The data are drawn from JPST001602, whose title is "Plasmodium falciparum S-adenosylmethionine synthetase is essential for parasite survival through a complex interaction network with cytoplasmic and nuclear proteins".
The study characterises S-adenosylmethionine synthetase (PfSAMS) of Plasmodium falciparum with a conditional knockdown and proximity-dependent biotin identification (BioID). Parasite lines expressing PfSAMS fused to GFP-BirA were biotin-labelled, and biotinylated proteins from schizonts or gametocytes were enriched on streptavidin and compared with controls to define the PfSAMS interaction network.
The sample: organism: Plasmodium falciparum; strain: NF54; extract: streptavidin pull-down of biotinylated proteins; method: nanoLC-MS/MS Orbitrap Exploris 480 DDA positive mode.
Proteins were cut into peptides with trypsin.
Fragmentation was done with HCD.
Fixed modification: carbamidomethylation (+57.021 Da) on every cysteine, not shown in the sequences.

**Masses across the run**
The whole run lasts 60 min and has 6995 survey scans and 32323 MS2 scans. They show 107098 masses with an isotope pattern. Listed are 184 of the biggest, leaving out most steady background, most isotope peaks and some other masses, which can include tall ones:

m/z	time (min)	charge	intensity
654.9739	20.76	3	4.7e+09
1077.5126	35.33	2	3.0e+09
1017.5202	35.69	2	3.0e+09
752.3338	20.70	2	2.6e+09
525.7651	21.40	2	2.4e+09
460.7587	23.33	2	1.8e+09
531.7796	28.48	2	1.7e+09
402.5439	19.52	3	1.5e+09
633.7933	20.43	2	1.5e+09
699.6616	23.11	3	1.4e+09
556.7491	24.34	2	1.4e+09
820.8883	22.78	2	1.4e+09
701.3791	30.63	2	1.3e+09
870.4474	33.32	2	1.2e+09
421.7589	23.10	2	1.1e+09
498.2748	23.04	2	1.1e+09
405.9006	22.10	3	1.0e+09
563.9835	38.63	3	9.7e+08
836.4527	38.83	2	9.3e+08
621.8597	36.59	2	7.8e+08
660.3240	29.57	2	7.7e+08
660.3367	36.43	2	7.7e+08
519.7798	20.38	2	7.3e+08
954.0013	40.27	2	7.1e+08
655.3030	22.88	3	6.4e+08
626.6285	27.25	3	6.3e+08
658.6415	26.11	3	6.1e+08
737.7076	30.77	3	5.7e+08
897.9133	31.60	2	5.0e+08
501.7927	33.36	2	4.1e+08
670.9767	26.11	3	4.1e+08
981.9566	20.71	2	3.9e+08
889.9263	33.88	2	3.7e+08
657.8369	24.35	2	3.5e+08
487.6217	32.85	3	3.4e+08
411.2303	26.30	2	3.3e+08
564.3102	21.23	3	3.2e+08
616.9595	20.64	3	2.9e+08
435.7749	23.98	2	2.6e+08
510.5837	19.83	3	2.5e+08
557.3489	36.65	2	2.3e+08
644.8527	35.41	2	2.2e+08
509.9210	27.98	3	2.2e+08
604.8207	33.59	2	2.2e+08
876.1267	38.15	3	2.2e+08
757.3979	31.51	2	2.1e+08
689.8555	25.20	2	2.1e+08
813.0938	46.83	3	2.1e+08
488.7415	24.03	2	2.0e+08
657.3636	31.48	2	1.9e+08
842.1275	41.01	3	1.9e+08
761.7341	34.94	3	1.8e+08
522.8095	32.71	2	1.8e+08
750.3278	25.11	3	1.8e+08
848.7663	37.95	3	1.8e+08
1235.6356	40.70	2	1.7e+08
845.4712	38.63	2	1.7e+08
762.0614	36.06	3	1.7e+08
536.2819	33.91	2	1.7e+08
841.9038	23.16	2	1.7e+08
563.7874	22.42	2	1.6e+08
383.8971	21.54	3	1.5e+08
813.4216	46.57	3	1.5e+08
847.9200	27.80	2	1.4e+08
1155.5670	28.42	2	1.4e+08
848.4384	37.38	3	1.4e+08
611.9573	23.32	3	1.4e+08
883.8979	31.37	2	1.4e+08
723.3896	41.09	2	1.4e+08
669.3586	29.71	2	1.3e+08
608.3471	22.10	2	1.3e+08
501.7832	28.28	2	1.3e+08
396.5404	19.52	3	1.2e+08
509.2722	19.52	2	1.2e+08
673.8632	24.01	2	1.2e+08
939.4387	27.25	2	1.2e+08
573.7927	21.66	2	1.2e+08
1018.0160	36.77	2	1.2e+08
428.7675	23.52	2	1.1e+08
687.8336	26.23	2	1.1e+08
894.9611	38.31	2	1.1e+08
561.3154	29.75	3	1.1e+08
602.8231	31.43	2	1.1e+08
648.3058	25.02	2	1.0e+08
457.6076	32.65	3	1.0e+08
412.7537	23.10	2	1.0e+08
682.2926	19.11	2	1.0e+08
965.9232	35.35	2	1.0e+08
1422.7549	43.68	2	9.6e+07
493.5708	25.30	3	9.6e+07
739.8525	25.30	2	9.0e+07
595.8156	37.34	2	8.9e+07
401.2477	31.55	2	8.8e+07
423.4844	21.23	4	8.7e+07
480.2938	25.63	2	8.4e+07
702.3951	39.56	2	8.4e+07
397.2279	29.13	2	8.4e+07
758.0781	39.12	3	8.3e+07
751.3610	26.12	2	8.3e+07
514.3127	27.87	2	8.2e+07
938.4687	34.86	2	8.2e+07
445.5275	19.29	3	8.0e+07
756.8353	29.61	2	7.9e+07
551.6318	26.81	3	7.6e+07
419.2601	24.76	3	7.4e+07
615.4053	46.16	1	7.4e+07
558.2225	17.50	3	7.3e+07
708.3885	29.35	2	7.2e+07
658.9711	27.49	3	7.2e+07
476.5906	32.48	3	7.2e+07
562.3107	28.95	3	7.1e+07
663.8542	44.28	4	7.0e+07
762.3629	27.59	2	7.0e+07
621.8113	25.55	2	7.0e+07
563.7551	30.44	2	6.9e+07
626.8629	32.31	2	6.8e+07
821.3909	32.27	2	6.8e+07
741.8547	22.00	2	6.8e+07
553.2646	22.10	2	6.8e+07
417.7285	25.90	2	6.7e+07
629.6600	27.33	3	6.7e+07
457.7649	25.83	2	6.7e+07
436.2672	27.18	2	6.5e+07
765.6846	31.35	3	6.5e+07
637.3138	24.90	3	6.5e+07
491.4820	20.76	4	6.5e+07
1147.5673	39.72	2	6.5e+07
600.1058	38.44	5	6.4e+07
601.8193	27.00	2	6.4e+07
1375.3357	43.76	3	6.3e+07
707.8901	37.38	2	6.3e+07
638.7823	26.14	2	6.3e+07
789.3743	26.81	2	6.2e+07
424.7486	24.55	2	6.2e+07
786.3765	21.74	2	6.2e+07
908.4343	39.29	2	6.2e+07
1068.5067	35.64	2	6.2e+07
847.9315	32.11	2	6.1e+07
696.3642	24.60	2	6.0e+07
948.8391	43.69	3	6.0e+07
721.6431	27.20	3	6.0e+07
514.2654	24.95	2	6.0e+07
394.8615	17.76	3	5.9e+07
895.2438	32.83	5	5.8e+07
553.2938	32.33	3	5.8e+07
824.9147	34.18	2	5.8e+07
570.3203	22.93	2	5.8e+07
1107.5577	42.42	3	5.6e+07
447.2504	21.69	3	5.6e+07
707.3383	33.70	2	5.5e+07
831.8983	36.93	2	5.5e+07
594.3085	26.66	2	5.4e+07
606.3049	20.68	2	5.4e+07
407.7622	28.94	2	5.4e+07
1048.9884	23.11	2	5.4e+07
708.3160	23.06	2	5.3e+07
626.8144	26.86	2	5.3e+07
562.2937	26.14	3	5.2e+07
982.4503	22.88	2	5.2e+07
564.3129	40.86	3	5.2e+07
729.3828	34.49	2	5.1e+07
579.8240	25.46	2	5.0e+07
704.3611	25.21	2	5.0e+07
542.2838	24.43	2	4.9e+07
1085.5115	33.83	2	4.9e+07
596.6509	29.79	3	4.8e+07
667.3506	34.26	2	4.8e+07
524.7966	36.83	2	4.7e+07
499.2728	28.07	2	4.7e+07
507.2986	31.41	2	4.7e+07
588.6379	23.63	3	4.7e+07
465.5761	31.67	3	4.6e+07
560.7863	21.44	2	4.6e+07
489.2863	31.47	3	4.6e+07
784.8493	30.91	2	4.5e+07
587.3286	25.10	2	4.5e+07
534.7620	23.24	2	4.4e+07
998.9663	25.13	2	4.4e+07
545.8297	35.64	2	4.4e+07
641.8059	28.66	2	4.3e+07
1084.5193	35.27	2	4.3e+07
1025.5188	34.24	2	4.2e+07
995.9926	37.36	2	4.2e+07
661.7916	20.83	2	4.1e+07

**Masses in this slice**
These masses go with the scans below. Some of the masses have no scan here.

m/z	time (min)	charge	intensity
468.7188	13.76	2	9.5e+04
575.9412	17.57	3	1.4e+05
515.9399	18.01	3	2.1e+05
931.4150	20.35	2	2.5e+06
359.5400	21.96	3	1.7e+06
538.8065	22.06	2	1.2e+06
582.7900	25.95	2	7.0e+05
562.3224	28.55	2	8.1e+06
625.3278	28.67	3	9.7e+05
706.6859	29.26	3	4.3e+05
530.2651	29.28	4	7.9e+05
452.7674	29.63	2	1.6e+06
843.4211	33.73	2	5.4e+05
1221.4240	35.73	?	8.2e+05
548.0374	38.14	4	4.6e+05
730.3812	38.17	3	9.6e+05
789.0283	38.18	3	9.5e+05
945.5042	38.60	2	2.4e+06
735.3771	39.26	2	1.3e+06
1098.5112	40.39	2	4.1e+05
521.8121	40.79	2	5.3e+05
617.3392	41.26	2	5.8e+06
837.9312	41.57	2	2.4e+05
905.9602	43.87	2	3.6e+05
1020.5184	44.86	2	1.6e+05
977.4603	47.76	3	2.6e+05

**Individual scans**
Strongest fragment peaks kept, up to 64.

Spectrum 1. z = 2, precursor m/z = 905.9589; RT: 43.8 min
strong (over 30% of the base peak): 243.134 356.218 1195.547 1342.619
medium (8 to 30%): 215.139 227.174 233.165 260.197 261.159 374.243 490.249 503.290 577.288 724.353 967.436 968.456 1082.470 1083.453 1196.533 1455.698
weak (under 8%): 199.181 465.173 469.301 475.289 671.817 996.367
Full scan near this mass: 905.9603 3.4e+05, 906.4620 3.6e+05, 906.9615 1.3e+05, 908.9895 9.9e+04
Assignment: LELLFLDNEFSDDIK (99%)
Annotation: int LL-CO at 199.181 | a2 at 215.139 | int LL at 227.174 | int LF-CO at 233.165 | b2 at 243.134 | y2 at 260.197 | int LF at 261.159 | b3 at 356.218 | int LLF at 374.243 | b4 at 469.301 | y4 at 490.249 | int ELLF at 503.290 | y5 at 577.288 | y11++ at 671.817 | y6 at 724.353 | y8 at 967.436 | y9 at 1082.470 | y10 at 1195.547 | y11 at 1342.619 | y12 at 1455.698

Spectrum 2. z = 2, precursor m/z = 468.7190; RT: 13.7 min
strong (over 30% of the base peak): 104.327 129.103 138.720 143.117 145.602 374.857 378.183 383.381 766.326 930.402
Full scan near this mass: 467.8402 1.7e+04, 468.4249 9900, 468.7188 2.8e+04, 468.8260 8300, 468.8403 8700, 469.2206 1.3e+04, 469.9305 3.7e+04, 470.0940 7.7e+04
Assignment: VACEVCAK (65%)
Annotation: y1-H2O at 129.103 | a2 at 143.117 | y3 at 378.183 | y6 at 766.326

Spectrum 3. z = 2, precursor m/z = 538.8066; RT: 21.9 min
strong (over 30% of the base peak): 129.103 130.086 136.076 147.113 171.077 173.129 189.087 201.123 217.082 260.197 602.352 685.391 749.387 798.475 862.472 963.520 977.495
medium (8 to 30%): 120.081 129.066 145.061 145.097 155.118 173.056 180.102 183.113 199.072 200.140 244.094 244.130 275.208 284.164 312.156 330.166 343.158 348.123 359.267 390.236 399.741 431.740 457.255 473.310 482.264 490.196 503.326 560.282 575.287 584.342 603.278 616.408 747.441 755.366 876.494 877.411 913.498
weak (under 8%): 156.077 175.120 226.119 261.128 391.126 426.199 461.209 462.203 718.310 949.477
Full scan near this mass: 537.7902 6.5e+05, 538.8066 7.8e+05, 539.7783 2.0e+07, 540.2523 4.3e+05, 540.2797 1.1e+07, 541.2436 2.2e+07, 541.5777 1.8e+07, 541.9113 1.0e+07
Assignment: LSEMILDKK (99%)
Annotation: y1-H2O at 129.103 | y1-NH3 at 130.086 | y1 at 147.113 | a2 at 173.129 | b2-H2O at 183.113 | b2 at 201.123 | y2 at 275.208 | b3-H2O at 312.156 | b3 at 330.166 | int SEM at 348.123 | y3 at 390.236 | b4 at 461.209 | y8++ at 482.264 | y4 at 503.326 | y5 at 616.408 | y6 at 747.441 | y7 at 876.494 | y8 at 963.520
Further peaks fit a co-eluting peptide: TDLM(+15.99)ENVIK (2+, m/z 539.78): b2 at 217.082 | y2 at 260.197 | y3 at 359.267 | y4 at 473.310 | y5 at 602.352 | y6 at 749.387 | y7 at 862.472 | y8 at 977.495

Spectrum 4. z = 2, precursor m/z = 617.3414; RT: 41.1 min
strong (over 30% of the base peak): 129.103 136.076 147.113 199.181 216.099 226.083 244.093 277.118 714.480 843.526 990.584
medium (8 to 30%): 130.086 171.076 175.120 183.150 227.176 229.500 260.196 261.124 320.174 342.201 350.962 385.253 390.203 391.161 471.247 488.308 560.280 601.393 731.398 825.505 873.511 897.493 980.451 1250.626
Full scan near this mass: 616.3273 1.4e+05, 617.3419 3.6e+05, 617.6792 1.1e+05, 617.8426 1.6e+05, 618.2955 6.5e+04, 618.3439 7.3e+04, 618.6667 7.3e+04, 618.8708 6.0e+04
Assignment: NEFEIIDLIK (99%)
Annotation: y1-H2O at 129.103 | y1-NH3 at 130.086 | y1 at 147.113 | int II-CO at 199.181 | a2 at 216.099 | b2-H2O at 226.083 | int II at 227.176 | b2 at 244.093 | y2 at 260.196 | int EF at 277.118 | int IID at 342.201 | int FEI at 390.203 | b3 at 391.161 | int EIID at 471.247 | y4 at 488.308 | y5 at 601.393 | y6 at 714.480 | y7-H2O at 825.505 | y7 at 843.526 | y8 at 990.584

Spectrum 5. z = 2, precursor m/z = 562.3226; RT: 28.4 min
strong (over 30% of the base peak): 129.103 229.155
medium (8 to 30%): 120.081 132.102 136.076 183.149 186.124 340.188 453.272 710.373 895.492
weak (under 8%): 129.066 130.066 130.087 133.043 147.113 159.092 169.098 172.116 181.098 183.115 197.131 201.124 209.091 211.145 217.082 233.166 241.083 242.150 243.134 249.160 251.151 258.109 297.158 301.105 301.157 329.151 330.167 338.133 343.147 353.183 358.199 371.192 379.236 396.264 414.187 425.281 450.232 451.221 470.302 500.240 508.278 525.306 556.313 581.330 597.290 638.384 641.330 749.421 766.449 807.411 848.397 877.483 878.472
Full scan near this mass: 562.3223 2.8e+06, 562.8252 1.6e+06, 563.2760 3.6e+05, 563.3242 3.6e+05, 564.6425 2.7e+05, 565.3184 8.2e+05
Assignment: GKPLELQEPI (99%)
Annotation: y1 at 132.102 | b2-NH3 at 169.098 | b2 at 186.124 | y2-H2O at 211.145 | y2 at 229.155 | int LQ at 242.150 | int LE at 243.134 | int QE at 258.109 | y3-H2O at 340.188 | int ELQ-H2O at 353.183 | y3 at 358.199 | int ELQ at 371.192 | b4-NH3 at 379.236 | b4 at 396.264 | int PLEL at 453.272 | int ELQE at 500.240 | b5-NH3 at 508.278 | b5 at 525.306 | y5-H2O at 581.330 | b6 at 638.384 | y6-H2O at 710.373 | b7-NH3 at 749.421 | b7 at 766.449 | b8-H2O at 877.483 | b8-NH3 at 878.472 | b8 at 895.492

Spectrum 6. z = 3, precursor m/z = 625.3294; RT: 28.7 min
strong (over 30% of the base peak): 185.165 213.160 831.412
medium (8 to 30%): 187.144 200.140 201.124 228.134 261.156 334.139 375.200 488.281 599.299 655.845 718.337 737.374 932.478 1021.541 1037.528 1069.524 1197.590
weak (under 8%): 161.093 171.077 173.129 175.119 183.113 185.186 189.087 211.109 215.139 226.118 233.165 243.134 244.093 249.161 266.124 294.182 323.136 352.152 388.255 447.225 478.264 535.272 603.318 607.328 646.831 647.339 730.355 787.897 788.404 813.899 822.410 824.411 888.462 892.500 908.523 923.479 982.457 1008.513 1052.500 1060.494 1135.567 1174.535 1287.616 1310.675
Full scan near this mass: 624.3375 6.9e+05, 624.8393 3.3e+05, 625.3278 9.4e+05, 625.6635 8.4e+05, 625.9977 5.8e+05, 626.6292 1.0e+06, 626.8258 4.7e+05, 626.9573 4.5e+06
Assignment: VLSTYLGAHTIDDLNNK (99%)
Annotation: int ST-CO at 161.093 | int ST-H2O at 171.077 | int LS-CO at 173.129 | int LS-H2O at 183.113 | a2 at 185.165 | int TI-CO at 187.144 | int ST at 189.087 | int LN-CO at 200.140 | int LS at 201.124 | b2 at 213.160 | int TI at 215.139 | int LN at 228.134 | y2 at 261.156 | int GAH at 266.124 | int STY-H2O at 334.139 | int STY at 352.152 | y3 at 375.200 | y4 at 488.281 | y9++ at 535.272 | y11++ at 599.299 | y5 at 603.318 | y12-H2O++ at 646.831 | y12++ at 655.845 | y6 at 718.337 | y13++ at 737.374 | y14++ at 787.897 | y14++ M+1 at 788.404 | y15-H2O++ at 822.410 | y7 at 831.412 | y8 at 932.478 | y9-NH3 at 1052.500 | y9 at 1069.524 | y11 at 1197.590 | y12 at 1310.675

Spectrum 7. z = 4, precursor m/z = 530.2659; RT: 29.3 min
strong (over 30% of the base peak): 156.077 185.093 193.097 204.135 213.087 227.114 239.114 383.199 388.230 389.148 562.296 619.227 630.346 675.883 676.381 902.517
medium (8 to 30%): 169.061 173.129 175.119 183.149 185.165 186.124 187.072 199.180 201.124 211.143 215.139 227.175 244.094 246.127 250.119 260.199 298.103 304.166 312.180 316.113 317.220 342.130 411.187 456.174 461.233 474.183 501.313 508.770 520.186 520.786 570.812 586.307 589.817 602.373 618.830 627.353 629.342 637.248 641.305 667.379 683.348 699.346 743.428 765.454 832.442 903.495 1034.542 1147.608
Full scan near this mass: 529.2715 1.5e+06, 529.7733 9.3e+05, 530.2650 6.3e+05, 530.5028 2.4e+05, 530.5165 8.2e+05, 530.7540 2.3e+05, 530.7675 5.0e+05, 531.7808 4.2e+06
Assignment: ETENYMPLTHHYATLLGK (99%)
Annotation: y2-H2O at 186.124 | y2 at 204.135 | b2-H2O at 213.087 | y3 at 317.220 | b3-H2O at 342.130 | b4-H2O at 456.174 | b4 at 474.183 | y10-NH3++ at 562.296 | y10++ at 570.812 | int PLTHH at 586.307 | b5-H2O at 619.227 | y11++ at 627.353 | b5 at 637.248 | y12-NH3++ at 667.379 | y12++ at 675.883 | y12++ M+1 at 676.381 | y7 at 765.454 | y8 at 902.517

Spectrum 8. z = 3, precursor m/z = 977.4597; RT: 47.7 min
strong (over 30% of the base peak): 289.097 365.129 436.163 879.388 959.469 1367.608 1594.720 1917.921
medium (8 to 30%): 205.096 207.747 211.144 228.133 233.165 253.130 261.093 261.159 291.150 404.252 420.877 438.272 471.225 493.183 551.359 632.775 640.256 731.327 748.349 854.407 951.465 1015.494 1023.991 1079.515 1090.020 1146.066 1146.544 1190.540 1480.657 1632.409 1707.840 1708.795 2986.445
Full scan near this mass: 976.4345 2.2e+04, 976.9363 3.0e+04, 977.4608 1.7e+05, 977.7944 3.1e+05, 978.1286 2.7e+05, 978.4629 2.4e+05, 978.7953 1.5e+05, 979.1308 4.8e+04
Assignment: GFCQFIMEPILNLCQSIMNDDKEK (99%)
Annotation: b2 at 205.096 | int PI at 211.144 | int LN at 228.133 | int FI-CO at 233.165 | int ME at 261.093 | int FI at 261.159 | int CQ at 289.097 | b3 at 365.129 | y3 at 404.252 | int FCQ at 436.163 | int PILN at 438.272 | int IMEP at 471.225 | b4 at 493.183 | int PILNL at 551.359 | b5 at 640.256 | y6-NH3 at 731.327 | y6 at 748.349 | y14++ at 854.407 | y7 at 879.388 | y16++ at 959.469 | y17-NH3++ at 1015.494 | y17++ at 1023.991 | y9 at 1079.515 | y19++ at 1146.066 | y10-NH3 at 1190.540 | y11 at 1367.608 | y12 at 1480.657 | y13 at 1594.720 | y16 at 1917.921

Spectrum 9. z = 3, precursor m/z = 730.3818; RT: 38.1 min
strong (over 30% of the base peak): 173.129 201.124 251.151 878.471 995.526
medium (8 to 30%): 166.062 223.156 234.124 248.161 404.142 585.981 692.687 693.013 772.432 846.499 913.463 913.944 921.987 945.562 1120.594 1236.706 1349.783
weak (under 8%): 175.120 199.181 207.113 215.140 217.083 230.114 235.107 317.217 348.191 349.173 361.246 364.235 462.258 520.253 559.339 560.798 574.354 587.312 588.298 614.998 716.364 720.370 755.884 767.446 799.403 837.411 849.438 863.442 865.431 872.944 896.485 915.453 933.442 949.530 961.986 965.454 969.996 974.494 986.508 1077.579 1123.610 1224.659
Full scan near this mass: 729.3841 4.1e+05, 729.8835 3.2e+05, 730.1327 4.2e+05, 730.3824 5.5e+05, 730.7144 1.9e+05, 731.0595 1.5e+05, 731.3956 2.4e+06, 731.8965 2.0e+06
Assignment: IHIDEDNKFQDFLNVITK (90%)
Annotation: a2 at 223.156 | y2 at 248.161 | b2 at 251.151 | y3 at 361.246 | b3 at 364.235 | y5 at 574.354 | y17+++ at 692.687 | y15++ at 913.463 | y8 at 949.530 | b8 at 965.454 | y16++ at 969.996 | y9 at 1077.579 | y10 at 1224.659

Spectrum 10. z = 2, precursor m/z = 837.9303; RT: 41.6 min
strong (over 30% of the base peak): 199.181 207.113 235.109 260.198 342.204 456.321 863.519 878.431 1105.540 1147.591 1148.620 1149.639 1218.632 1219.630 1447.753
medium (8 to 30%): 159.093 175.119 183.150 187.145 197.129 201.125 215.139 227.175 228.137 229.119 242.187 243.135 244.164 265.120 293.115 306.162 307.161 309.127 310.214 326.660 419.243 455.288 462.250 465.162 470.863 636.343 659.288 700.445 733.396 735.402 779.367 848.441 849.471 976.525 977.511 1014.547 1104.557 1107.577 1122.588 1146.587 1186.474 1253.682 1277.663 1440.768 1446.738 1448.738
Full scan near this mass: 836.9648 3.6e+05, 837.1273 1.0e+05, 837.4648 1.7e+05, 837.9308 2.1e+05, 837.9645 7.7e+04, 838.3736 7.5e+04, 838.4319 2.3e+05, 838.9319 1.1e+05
Assignment: SFYEGDIYMLPVLK (99%)
Annotation: a2 at 207.113 | b2 at 235.109 | y2-H2O at 242.187 | y2 at 260.198 | int LPV at 310.214 | y4 at 456.321 | int YEGD at 465.162 | y6 at 700.445 | y7 at 863.519 | y10 at 1148.620 | y11 at 1277.663 | y12 at 1440.768
Further peaks fit a co-eluting peptide: LIDLLEQNVTNLMR (2+, m/z 836.46): y1 at 175.119 | b2 at 227.175 | y2 at 306.162 | b3 at 342.204 | y3 at 419.243 | b4 at 455.288 | y9 at 1104.557 | b11 at 1253.682

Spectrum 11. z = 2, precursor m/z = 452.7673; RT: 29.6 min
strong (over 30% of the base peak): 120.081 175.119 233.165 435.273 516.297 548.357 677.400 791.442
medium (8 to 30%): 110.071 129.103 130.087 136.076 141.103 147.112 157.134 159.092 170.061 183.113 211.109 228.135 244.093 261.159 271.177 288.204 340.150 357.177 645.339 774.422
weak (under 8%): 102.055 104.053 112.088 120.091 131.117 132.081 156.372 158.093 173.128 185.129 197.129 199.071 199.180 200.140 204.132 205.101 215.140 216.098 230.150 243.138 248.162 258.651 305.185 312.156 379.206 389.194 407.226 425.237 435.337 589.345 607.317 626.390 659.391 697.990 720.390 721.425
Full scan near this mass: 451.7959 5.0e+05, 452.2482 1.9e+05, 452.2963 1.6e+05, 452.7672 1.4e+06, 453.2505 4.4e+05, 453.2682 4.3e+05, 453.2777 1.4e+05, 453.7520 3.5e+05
Assignment: INELFLR (99%)
Annotation: imm(E) at 102.055 | imm(R-NH3) at 112.088 | imm(F) at 120.081 | y1-NH3 at 158.093 | y1 at 175.119 | a2 at 200.140 | b2-NH3 at 211.109 | int NE-CO at 216.098 | b2 at 228.135 | int LF-CO at 233.165 | int NE at 244.093 | int LF at 261.159 | y2-NH3 at 271.177 | y2 at 288.204 | b3-NH3 at 340.150 | b3 at 357.177 | y3 at 435.273 | y4 at 548.357 | y5-H2O at 659.391 | y5 at 677.400 | y6-NH3 at 774.422 | y6 at 791.442

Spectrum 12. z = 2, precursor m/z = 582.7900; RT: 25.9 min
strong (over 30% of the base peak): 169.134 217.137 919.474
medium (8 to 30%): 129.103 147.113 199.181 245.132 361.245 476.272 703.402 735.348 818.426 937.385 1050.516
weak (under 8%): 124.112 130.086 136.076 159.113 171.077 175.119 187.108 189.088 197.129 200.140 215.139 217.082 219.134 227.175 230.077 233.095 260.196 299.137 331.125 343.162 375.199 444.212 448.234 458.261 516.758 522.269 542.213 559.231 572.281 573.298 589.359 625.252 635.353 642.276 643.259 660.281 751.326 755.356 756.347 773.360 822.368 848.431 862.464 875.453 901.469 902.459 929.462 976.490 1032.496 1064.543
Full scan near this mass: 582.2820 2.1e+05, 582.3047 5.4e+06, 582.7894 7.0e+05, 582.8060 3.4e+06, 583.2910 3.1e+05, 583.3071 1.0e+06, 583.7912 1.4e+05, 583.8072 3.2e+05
Assignment: STQIYYFSR (90%)
Annotation: imm(Y) at 136.076 | b2-H2O at 171.077 | y1 at 175.119 | b2 at 189.088 | b3-H2O at 299.137 | y4 at 572.281 | y5 at 735.348 | y6 at 848.431 | y7 at 976.490

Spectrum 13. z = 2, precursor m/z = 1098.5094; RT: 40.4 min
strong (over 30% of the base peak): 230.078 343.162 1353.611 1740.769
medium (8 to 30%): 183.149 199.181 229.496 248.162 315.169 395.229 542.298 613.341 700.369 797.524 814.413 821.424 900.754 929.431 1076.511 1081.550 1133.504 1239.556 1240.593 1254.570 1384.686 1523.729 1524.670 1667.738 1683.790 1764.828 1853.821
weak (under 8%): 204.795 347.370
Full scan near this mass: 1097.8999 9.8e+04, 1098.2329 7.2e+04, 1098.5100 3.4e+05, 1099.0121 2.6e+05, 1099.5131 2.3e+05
Assignment: NDIIGCGINYFDNSAFFTK (99%)
Annotation: b2 at 230.078 | y2 at 248.162 | a3 at 315.169 | b3 at 343.162 | y3 at 395.229 | y4 at 542.298 | y5 at 613.341 | y6 at 700.369 | y7 at 814.413 | y8 at 929.431 | y9 at 1076.511 | y10 at 1239.556 | y11 at 1353.611 | y13 at 1523.729 | y15 at 1740.769

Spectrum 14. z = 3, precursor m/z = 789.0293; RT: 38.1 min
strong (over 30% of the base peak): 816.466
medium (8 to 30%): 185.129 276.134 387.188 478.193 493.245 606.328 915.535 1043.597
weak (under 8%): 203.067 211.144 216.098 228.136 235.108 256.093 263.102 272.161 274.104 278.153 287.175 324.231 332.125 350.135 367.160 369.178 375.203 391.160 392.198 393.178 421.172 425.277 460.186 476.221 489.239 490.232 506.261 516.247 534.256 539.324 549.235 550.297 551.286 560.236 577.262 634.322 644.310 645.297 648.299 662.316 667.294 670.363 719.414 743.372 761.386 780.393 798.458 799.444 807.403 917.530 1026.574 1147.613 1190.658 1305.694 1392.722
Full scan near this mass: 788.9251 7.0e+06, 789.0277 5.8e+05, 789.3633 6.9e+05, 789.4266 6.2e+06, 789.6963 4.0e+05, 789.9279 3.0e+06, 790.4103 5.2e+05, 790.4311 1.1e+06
Assignment: HADILQEINECDFLFEDEK (60%)
Annotation: b5 at 550.297 | b11++ at 662.316 | y5 at 667.294 | b7 at 807.403

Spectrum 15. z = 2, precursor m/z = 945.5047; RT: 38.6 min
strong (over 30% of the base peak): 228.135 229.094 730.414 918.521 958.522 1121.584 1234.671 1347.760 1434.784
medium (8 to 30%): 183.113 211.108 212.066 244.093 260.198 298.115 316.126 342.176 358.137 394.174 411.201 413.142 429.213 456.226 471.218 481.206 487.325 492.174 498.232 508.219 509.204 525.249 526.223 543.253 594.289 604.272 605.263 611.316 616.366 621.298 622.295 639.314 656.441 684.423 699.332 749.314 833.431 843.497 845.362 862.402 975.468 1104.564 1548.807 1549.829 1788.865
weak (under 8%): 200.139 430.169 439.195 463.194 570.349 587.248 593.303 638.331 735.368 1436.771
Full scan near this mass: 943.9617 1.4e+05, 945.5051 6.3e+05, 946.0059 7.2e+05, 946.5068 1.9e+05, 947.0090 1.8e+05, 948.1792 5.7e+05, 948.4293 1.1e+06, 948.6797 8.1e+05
Assignment: LNNNSLLYDINENILK (99%)
Annotation: a2 at 200.139 | b2-NH3 at 211.108 | b2 at 228.135 | int NN at 229.094 | int NE at 244.093 | y2 at 260.198 | int NNS-H2O at 298.115 | int NNS at 316.126 | b3 at 342.176 | int NEN at 358.137 | int NNSL at 429.213 | int NNNS at 430.169 | b4-NH3 at 439.195 | b4 at 456.226 | int INEN at 471.218 | y4 at 487.325 | b5-NH3 at 526.223 | b5 at 543.253 | y5 at 616.366 | b6-H2O at 638.331 | b6-NH3 at 639.314 | y6 at 730.414 | y7 at 843.497 | y8 at 958.522 | y9-NH3 at 1104.564 | y9 at 1121.584 | y10 at 1234.671 | y11 at 1347.760 | y12 at 1434.784

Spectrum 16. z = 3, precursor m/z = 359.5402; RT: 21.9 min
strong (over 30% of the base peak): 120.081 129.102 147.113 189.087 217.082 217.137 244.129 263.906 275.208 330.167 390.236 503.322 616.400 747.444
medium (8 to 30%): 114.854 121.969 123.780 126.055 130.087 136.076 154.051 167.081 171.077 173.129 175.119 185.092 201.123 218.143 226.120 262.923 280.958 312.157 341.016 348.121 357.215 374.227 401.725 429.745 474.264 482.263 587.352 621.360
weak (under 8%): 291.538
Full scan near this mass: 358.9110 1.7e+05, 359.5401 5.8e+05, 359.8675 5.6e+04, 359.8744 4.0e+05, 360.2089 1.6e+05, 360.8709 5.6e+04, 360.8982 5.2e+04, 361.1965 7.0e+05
Same neutral mass as scan 3, in a different charge state and at about the same time. The peaks in common include scan 3's b3, y1, y2, y3, y4, y5, y6 and y8++.
Assignment: LSEMILDKK (99%)
Annotation: y1-H2O at 129.102 | y1-NH3 at 130.087 | y1 at 147.113 | a2 at 173.129 | int SE-CO at 189.087 | b2 at 201.123 | int SE at 217.082 | int DK at 244.129 | y2 at 275.208 | b3-H2O at 312.157 | b3 at 330.167 | int SEM at 348.121 | int LDK at 357.215 | y6++ at 374.227 | y3 at 390.236 | y7-H2O++ at 429.745 | y8++ at 482.263 | y4 at 503.322 | y5 at 616.400 | y6 at 747.444

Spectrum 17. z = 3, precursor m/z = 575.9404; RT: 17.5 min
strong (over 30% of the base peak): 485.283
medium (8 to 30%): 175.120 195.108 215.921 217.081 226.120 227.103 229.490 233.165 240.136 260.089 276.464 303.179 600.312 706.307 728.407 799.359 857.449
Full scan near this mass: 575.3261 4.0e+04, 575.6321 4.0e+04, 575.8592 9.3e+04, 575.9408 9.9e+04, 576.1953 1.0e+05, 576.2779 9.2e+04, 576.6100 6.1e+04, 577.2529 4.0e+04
Assignment: KDEEGFYEKDPNVR (99%)
Annotation: y1 at 175.120 | b2-H2O at 226.120 | b2-NH3 at 227.103 | y4 at 485.283 | y5 at 600.312 | b6 at 706.307 | y6 at 728.407 | y13++ at 799.359 | y7 at 857.449

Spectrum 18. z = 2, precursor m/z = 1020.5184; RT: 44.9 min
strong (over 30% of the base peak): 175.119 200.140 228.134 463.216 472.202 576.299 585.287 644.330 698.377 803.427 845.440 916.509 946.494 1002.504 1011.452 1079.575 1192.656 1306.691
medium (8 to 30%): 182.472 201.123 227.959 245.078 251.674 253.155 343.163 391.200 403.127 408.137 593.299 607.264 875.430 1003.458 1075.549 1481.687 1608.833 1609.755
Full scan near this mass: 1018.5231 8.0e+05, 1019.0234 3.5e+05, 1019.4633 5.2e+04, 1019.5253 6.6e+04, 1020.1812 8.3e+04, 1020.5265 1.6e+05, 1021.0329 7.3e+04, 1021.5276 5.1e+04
Assignment: NLDEYVNLYINILNDSK (99%)
Annotation: a2 at 200.140 | b2 at 228.134 | b3 at 343.163 | int NLY at 391.200 | int DEY at 408.137 | y4 at 463.216 | b4 at 472.202 | y5 at 576.299 | y7 at 803.427 | y8 at 916.509 | y9 at 1079.575 | y10 at 1192.656 | y11 at 1306.691

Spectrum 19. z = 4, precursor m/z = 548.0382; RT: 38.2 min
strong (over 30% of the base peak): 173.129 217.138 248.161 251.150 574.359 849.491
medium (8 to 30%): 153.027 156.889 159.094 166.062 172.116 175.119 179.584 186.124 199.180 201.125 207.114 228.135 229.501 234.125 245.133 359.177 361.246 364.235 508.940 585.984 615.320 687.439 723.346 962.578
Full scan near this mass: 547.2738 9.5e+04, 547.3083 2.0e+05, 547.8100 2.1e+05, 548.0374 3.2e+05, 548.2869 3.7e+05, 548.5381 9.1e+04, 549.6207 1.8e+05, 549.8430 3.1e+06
The same neutral mass as scan 9, in a different charge state and at about the same time. Recurring here: scan 9's b2, b3, y2, y3 and y5.
Assignment: IHIDEDNKFQDFLNVITK (90%)
Annotation: y2 at 248.161 | b2 at 251.150 | y3 at 361.246 | b3 at 364.235 | y5 at 574.359 | y6 at 687.439

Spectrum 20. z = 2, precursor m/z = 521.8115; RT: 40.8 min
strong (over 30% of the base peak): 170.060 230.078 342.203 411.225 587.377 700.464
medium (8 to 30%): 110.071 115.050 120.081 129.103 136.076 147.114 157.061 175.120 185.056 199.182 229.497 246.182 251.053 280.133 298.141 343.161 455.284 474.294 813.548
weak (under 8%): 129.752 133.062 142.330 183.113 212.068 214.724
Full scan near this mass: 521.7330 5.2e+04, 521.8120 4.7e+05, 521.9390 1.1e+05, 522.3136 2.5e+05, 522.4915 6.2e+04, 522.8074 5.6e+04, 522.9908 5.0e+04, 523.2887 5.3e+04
Assignment: NDLIIWIR (90%)
Annotation: y1 at 175.120 | b2-H2O at 212.068 | b2 at 230.078 | b3 at 343.161 | y3 at 474.294 | y4 at 587.377 | y5 at 700.464 | y6 at 813.548

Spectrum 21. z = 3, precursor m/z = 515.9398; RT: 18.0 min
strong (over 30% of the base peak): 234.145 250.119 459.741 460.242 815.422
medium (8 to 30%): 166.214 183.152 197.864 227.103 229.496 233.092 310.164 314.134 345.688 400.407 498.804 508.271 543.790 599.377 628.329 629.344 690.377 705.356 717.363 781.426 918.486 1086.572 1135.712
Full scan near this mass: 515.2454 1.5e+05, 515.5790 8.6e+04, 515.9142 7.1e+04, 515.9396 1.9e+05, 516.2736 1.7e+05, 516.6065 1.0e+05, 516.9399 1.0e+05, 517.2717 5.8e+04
Assignment: HLRPGEIDPAPESK (80%)
Annotation: int PE at 227.103 | y2 at 234.145 | int PES at 314.134 | b6++ at 345.688 | b8++ at 459.741 | y4 at 460.242 | b9++ at 508.271 | b10++ at 543.790 | y6 at 628.329 | b6 at 690.377 | b8 at 918.486 | b10 at 1086.572

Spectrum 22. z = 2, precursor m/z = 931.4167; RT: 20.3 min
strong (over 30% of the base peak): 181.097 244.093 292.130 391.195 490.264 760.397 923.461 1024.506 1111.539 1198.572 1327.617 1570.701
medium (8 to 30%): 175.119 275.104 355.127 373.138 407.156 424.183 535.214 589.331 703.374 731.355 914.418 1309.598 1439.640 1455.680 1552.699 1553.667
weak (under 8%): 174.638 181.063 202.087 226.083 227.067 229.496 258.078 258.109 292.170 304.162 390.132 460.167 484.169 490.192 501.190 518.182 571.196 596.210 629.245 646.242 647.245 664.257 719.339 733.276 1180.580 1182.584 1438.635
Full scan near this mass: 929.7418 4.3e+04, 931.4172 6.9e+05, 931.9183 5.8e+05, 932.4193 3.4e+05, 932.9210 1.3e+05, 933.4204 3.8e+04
Assignment: YQDQESSTYGNVVSER (99%)
Annotation: y1 at 175.119 | int QD at 244.093 | int QE at 258.109 | b2-NH3 at 275.104 | b2 at 292.130 | y2 at 304.162 | int DQE-H2O at 355.127 | int DQE at 373.138 | b3-NH3 at 390.132 | y3 at 391.195 | b3 at 407.156 | int DQES at 460.167 | y4 at 490.264 | b4 at 535.214 | y5 at 589.331 | b5-H2O at 646.242 | b5 at 664.257 | y6 at 703.374 | y13-H2O++ at 719.339 | b6-H2O at 733.276 | y7 at 760.397 | y8 at 923.461 | y9 at 1024.506 | y10 at 1111.539 | y11 at 1198.572 | y12-H2O at 1309.598 | y12 at 1327.617 | y13-NH3 at 1438.635 | y13 at 1455.680 | y14-H2O at 1552.699 | y14-NH3 at 1553.667 | y14 at 1570.701

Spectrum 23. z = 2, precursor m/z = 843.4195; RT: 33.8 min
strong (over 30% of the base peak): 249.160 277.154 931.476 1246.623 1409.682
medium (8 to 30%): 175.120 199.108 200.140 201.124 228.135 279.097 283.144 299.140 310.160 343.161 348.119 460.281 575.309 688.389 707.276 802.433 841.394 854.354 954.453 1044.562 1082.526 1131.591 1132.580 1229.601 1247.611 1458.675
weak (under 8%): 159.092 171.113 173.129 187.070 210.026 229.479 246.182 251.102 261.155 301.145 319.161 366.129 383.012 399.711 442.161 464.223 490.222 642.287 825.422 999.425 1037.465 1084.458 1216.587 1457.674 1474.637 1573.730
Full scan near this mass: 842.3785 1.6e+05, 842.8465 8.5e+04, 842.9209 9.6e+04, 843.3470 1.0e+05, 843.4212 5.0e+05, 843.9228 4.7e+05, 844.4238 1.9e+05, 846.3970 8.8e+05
Assignment: IYYDSIENLDDVVK (99%)
Annotation: int SI-CO at 173.129 | int NL-CO at 200.140 | int SI at 201.124 | int NL at 228.135 | y2 at 246.182 | a2 at 249.160 | int YD-CO at 251.102 | b2 at 277.154 | int YD at 279.097 | int NLD at 343.161 | int YDS-H2O at 348.119 | int YDS at 366.129 | int YYD at 442.161 | y4 at 460.281 | y5 at 575.309 | b5 at 642.287 | y6 at 688.389 | y7 at 802.433 | y8 at 931.476 | y9 at 1044.562 | y10 at 1131.591 | y11-NH3 at 1229.601 | y11 at 1246.623 | y12 at 1409.682

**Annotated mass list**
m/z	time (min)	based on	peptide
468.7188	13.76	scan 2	VACEVCAK (uncertain)
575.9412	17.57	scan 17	KDEEGFYEKDPNVR
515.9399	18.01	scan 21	HLRPGEIDPAPESK (uncertain)
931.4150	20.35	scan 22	YQDQESSTYGNVVSER
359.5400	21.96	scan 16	LSEMILDKK
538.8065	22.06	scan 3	LSEMILDKK
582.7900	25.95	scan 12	STQIYYFSR
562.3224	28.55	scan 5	GKPLELQEPI
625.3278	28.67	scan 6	VLSTYLGAHTIDDLNNK
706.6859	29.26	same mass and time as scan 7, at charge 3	ETENYMPLTHHYATLLGK
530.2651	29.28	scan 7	ETENYMPLTHHYATLLGK
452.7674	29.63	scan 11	INELFLR
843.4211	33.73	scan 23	IYYDSIENLDDVVK
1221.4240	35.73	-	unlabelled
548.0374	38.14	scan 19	IHIDEDNKFQDFLNVITK
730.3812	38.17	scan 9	IHIDEDNKFQDFLNVITK
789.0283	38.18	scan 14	HADILQEINECDFLFEDEK (uncertain)
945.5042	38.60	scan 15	LNNNSLLYDINENILK
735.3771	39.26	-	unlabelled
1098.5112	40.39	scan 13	NDIIGCGINYFDNSAFFTK
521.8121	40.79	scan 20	NDLIIWIR
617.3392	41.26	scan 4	NEFEIIDLIK
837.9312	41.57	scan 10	SFYEGDIYMLPVLK
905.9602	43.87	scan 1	LELLFLDNEFSDDIK
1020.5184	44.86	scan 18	NLDEYVNLYINILNDSK
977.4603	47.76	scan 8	GFCQFIMEPILNLCQSIMNDDKEK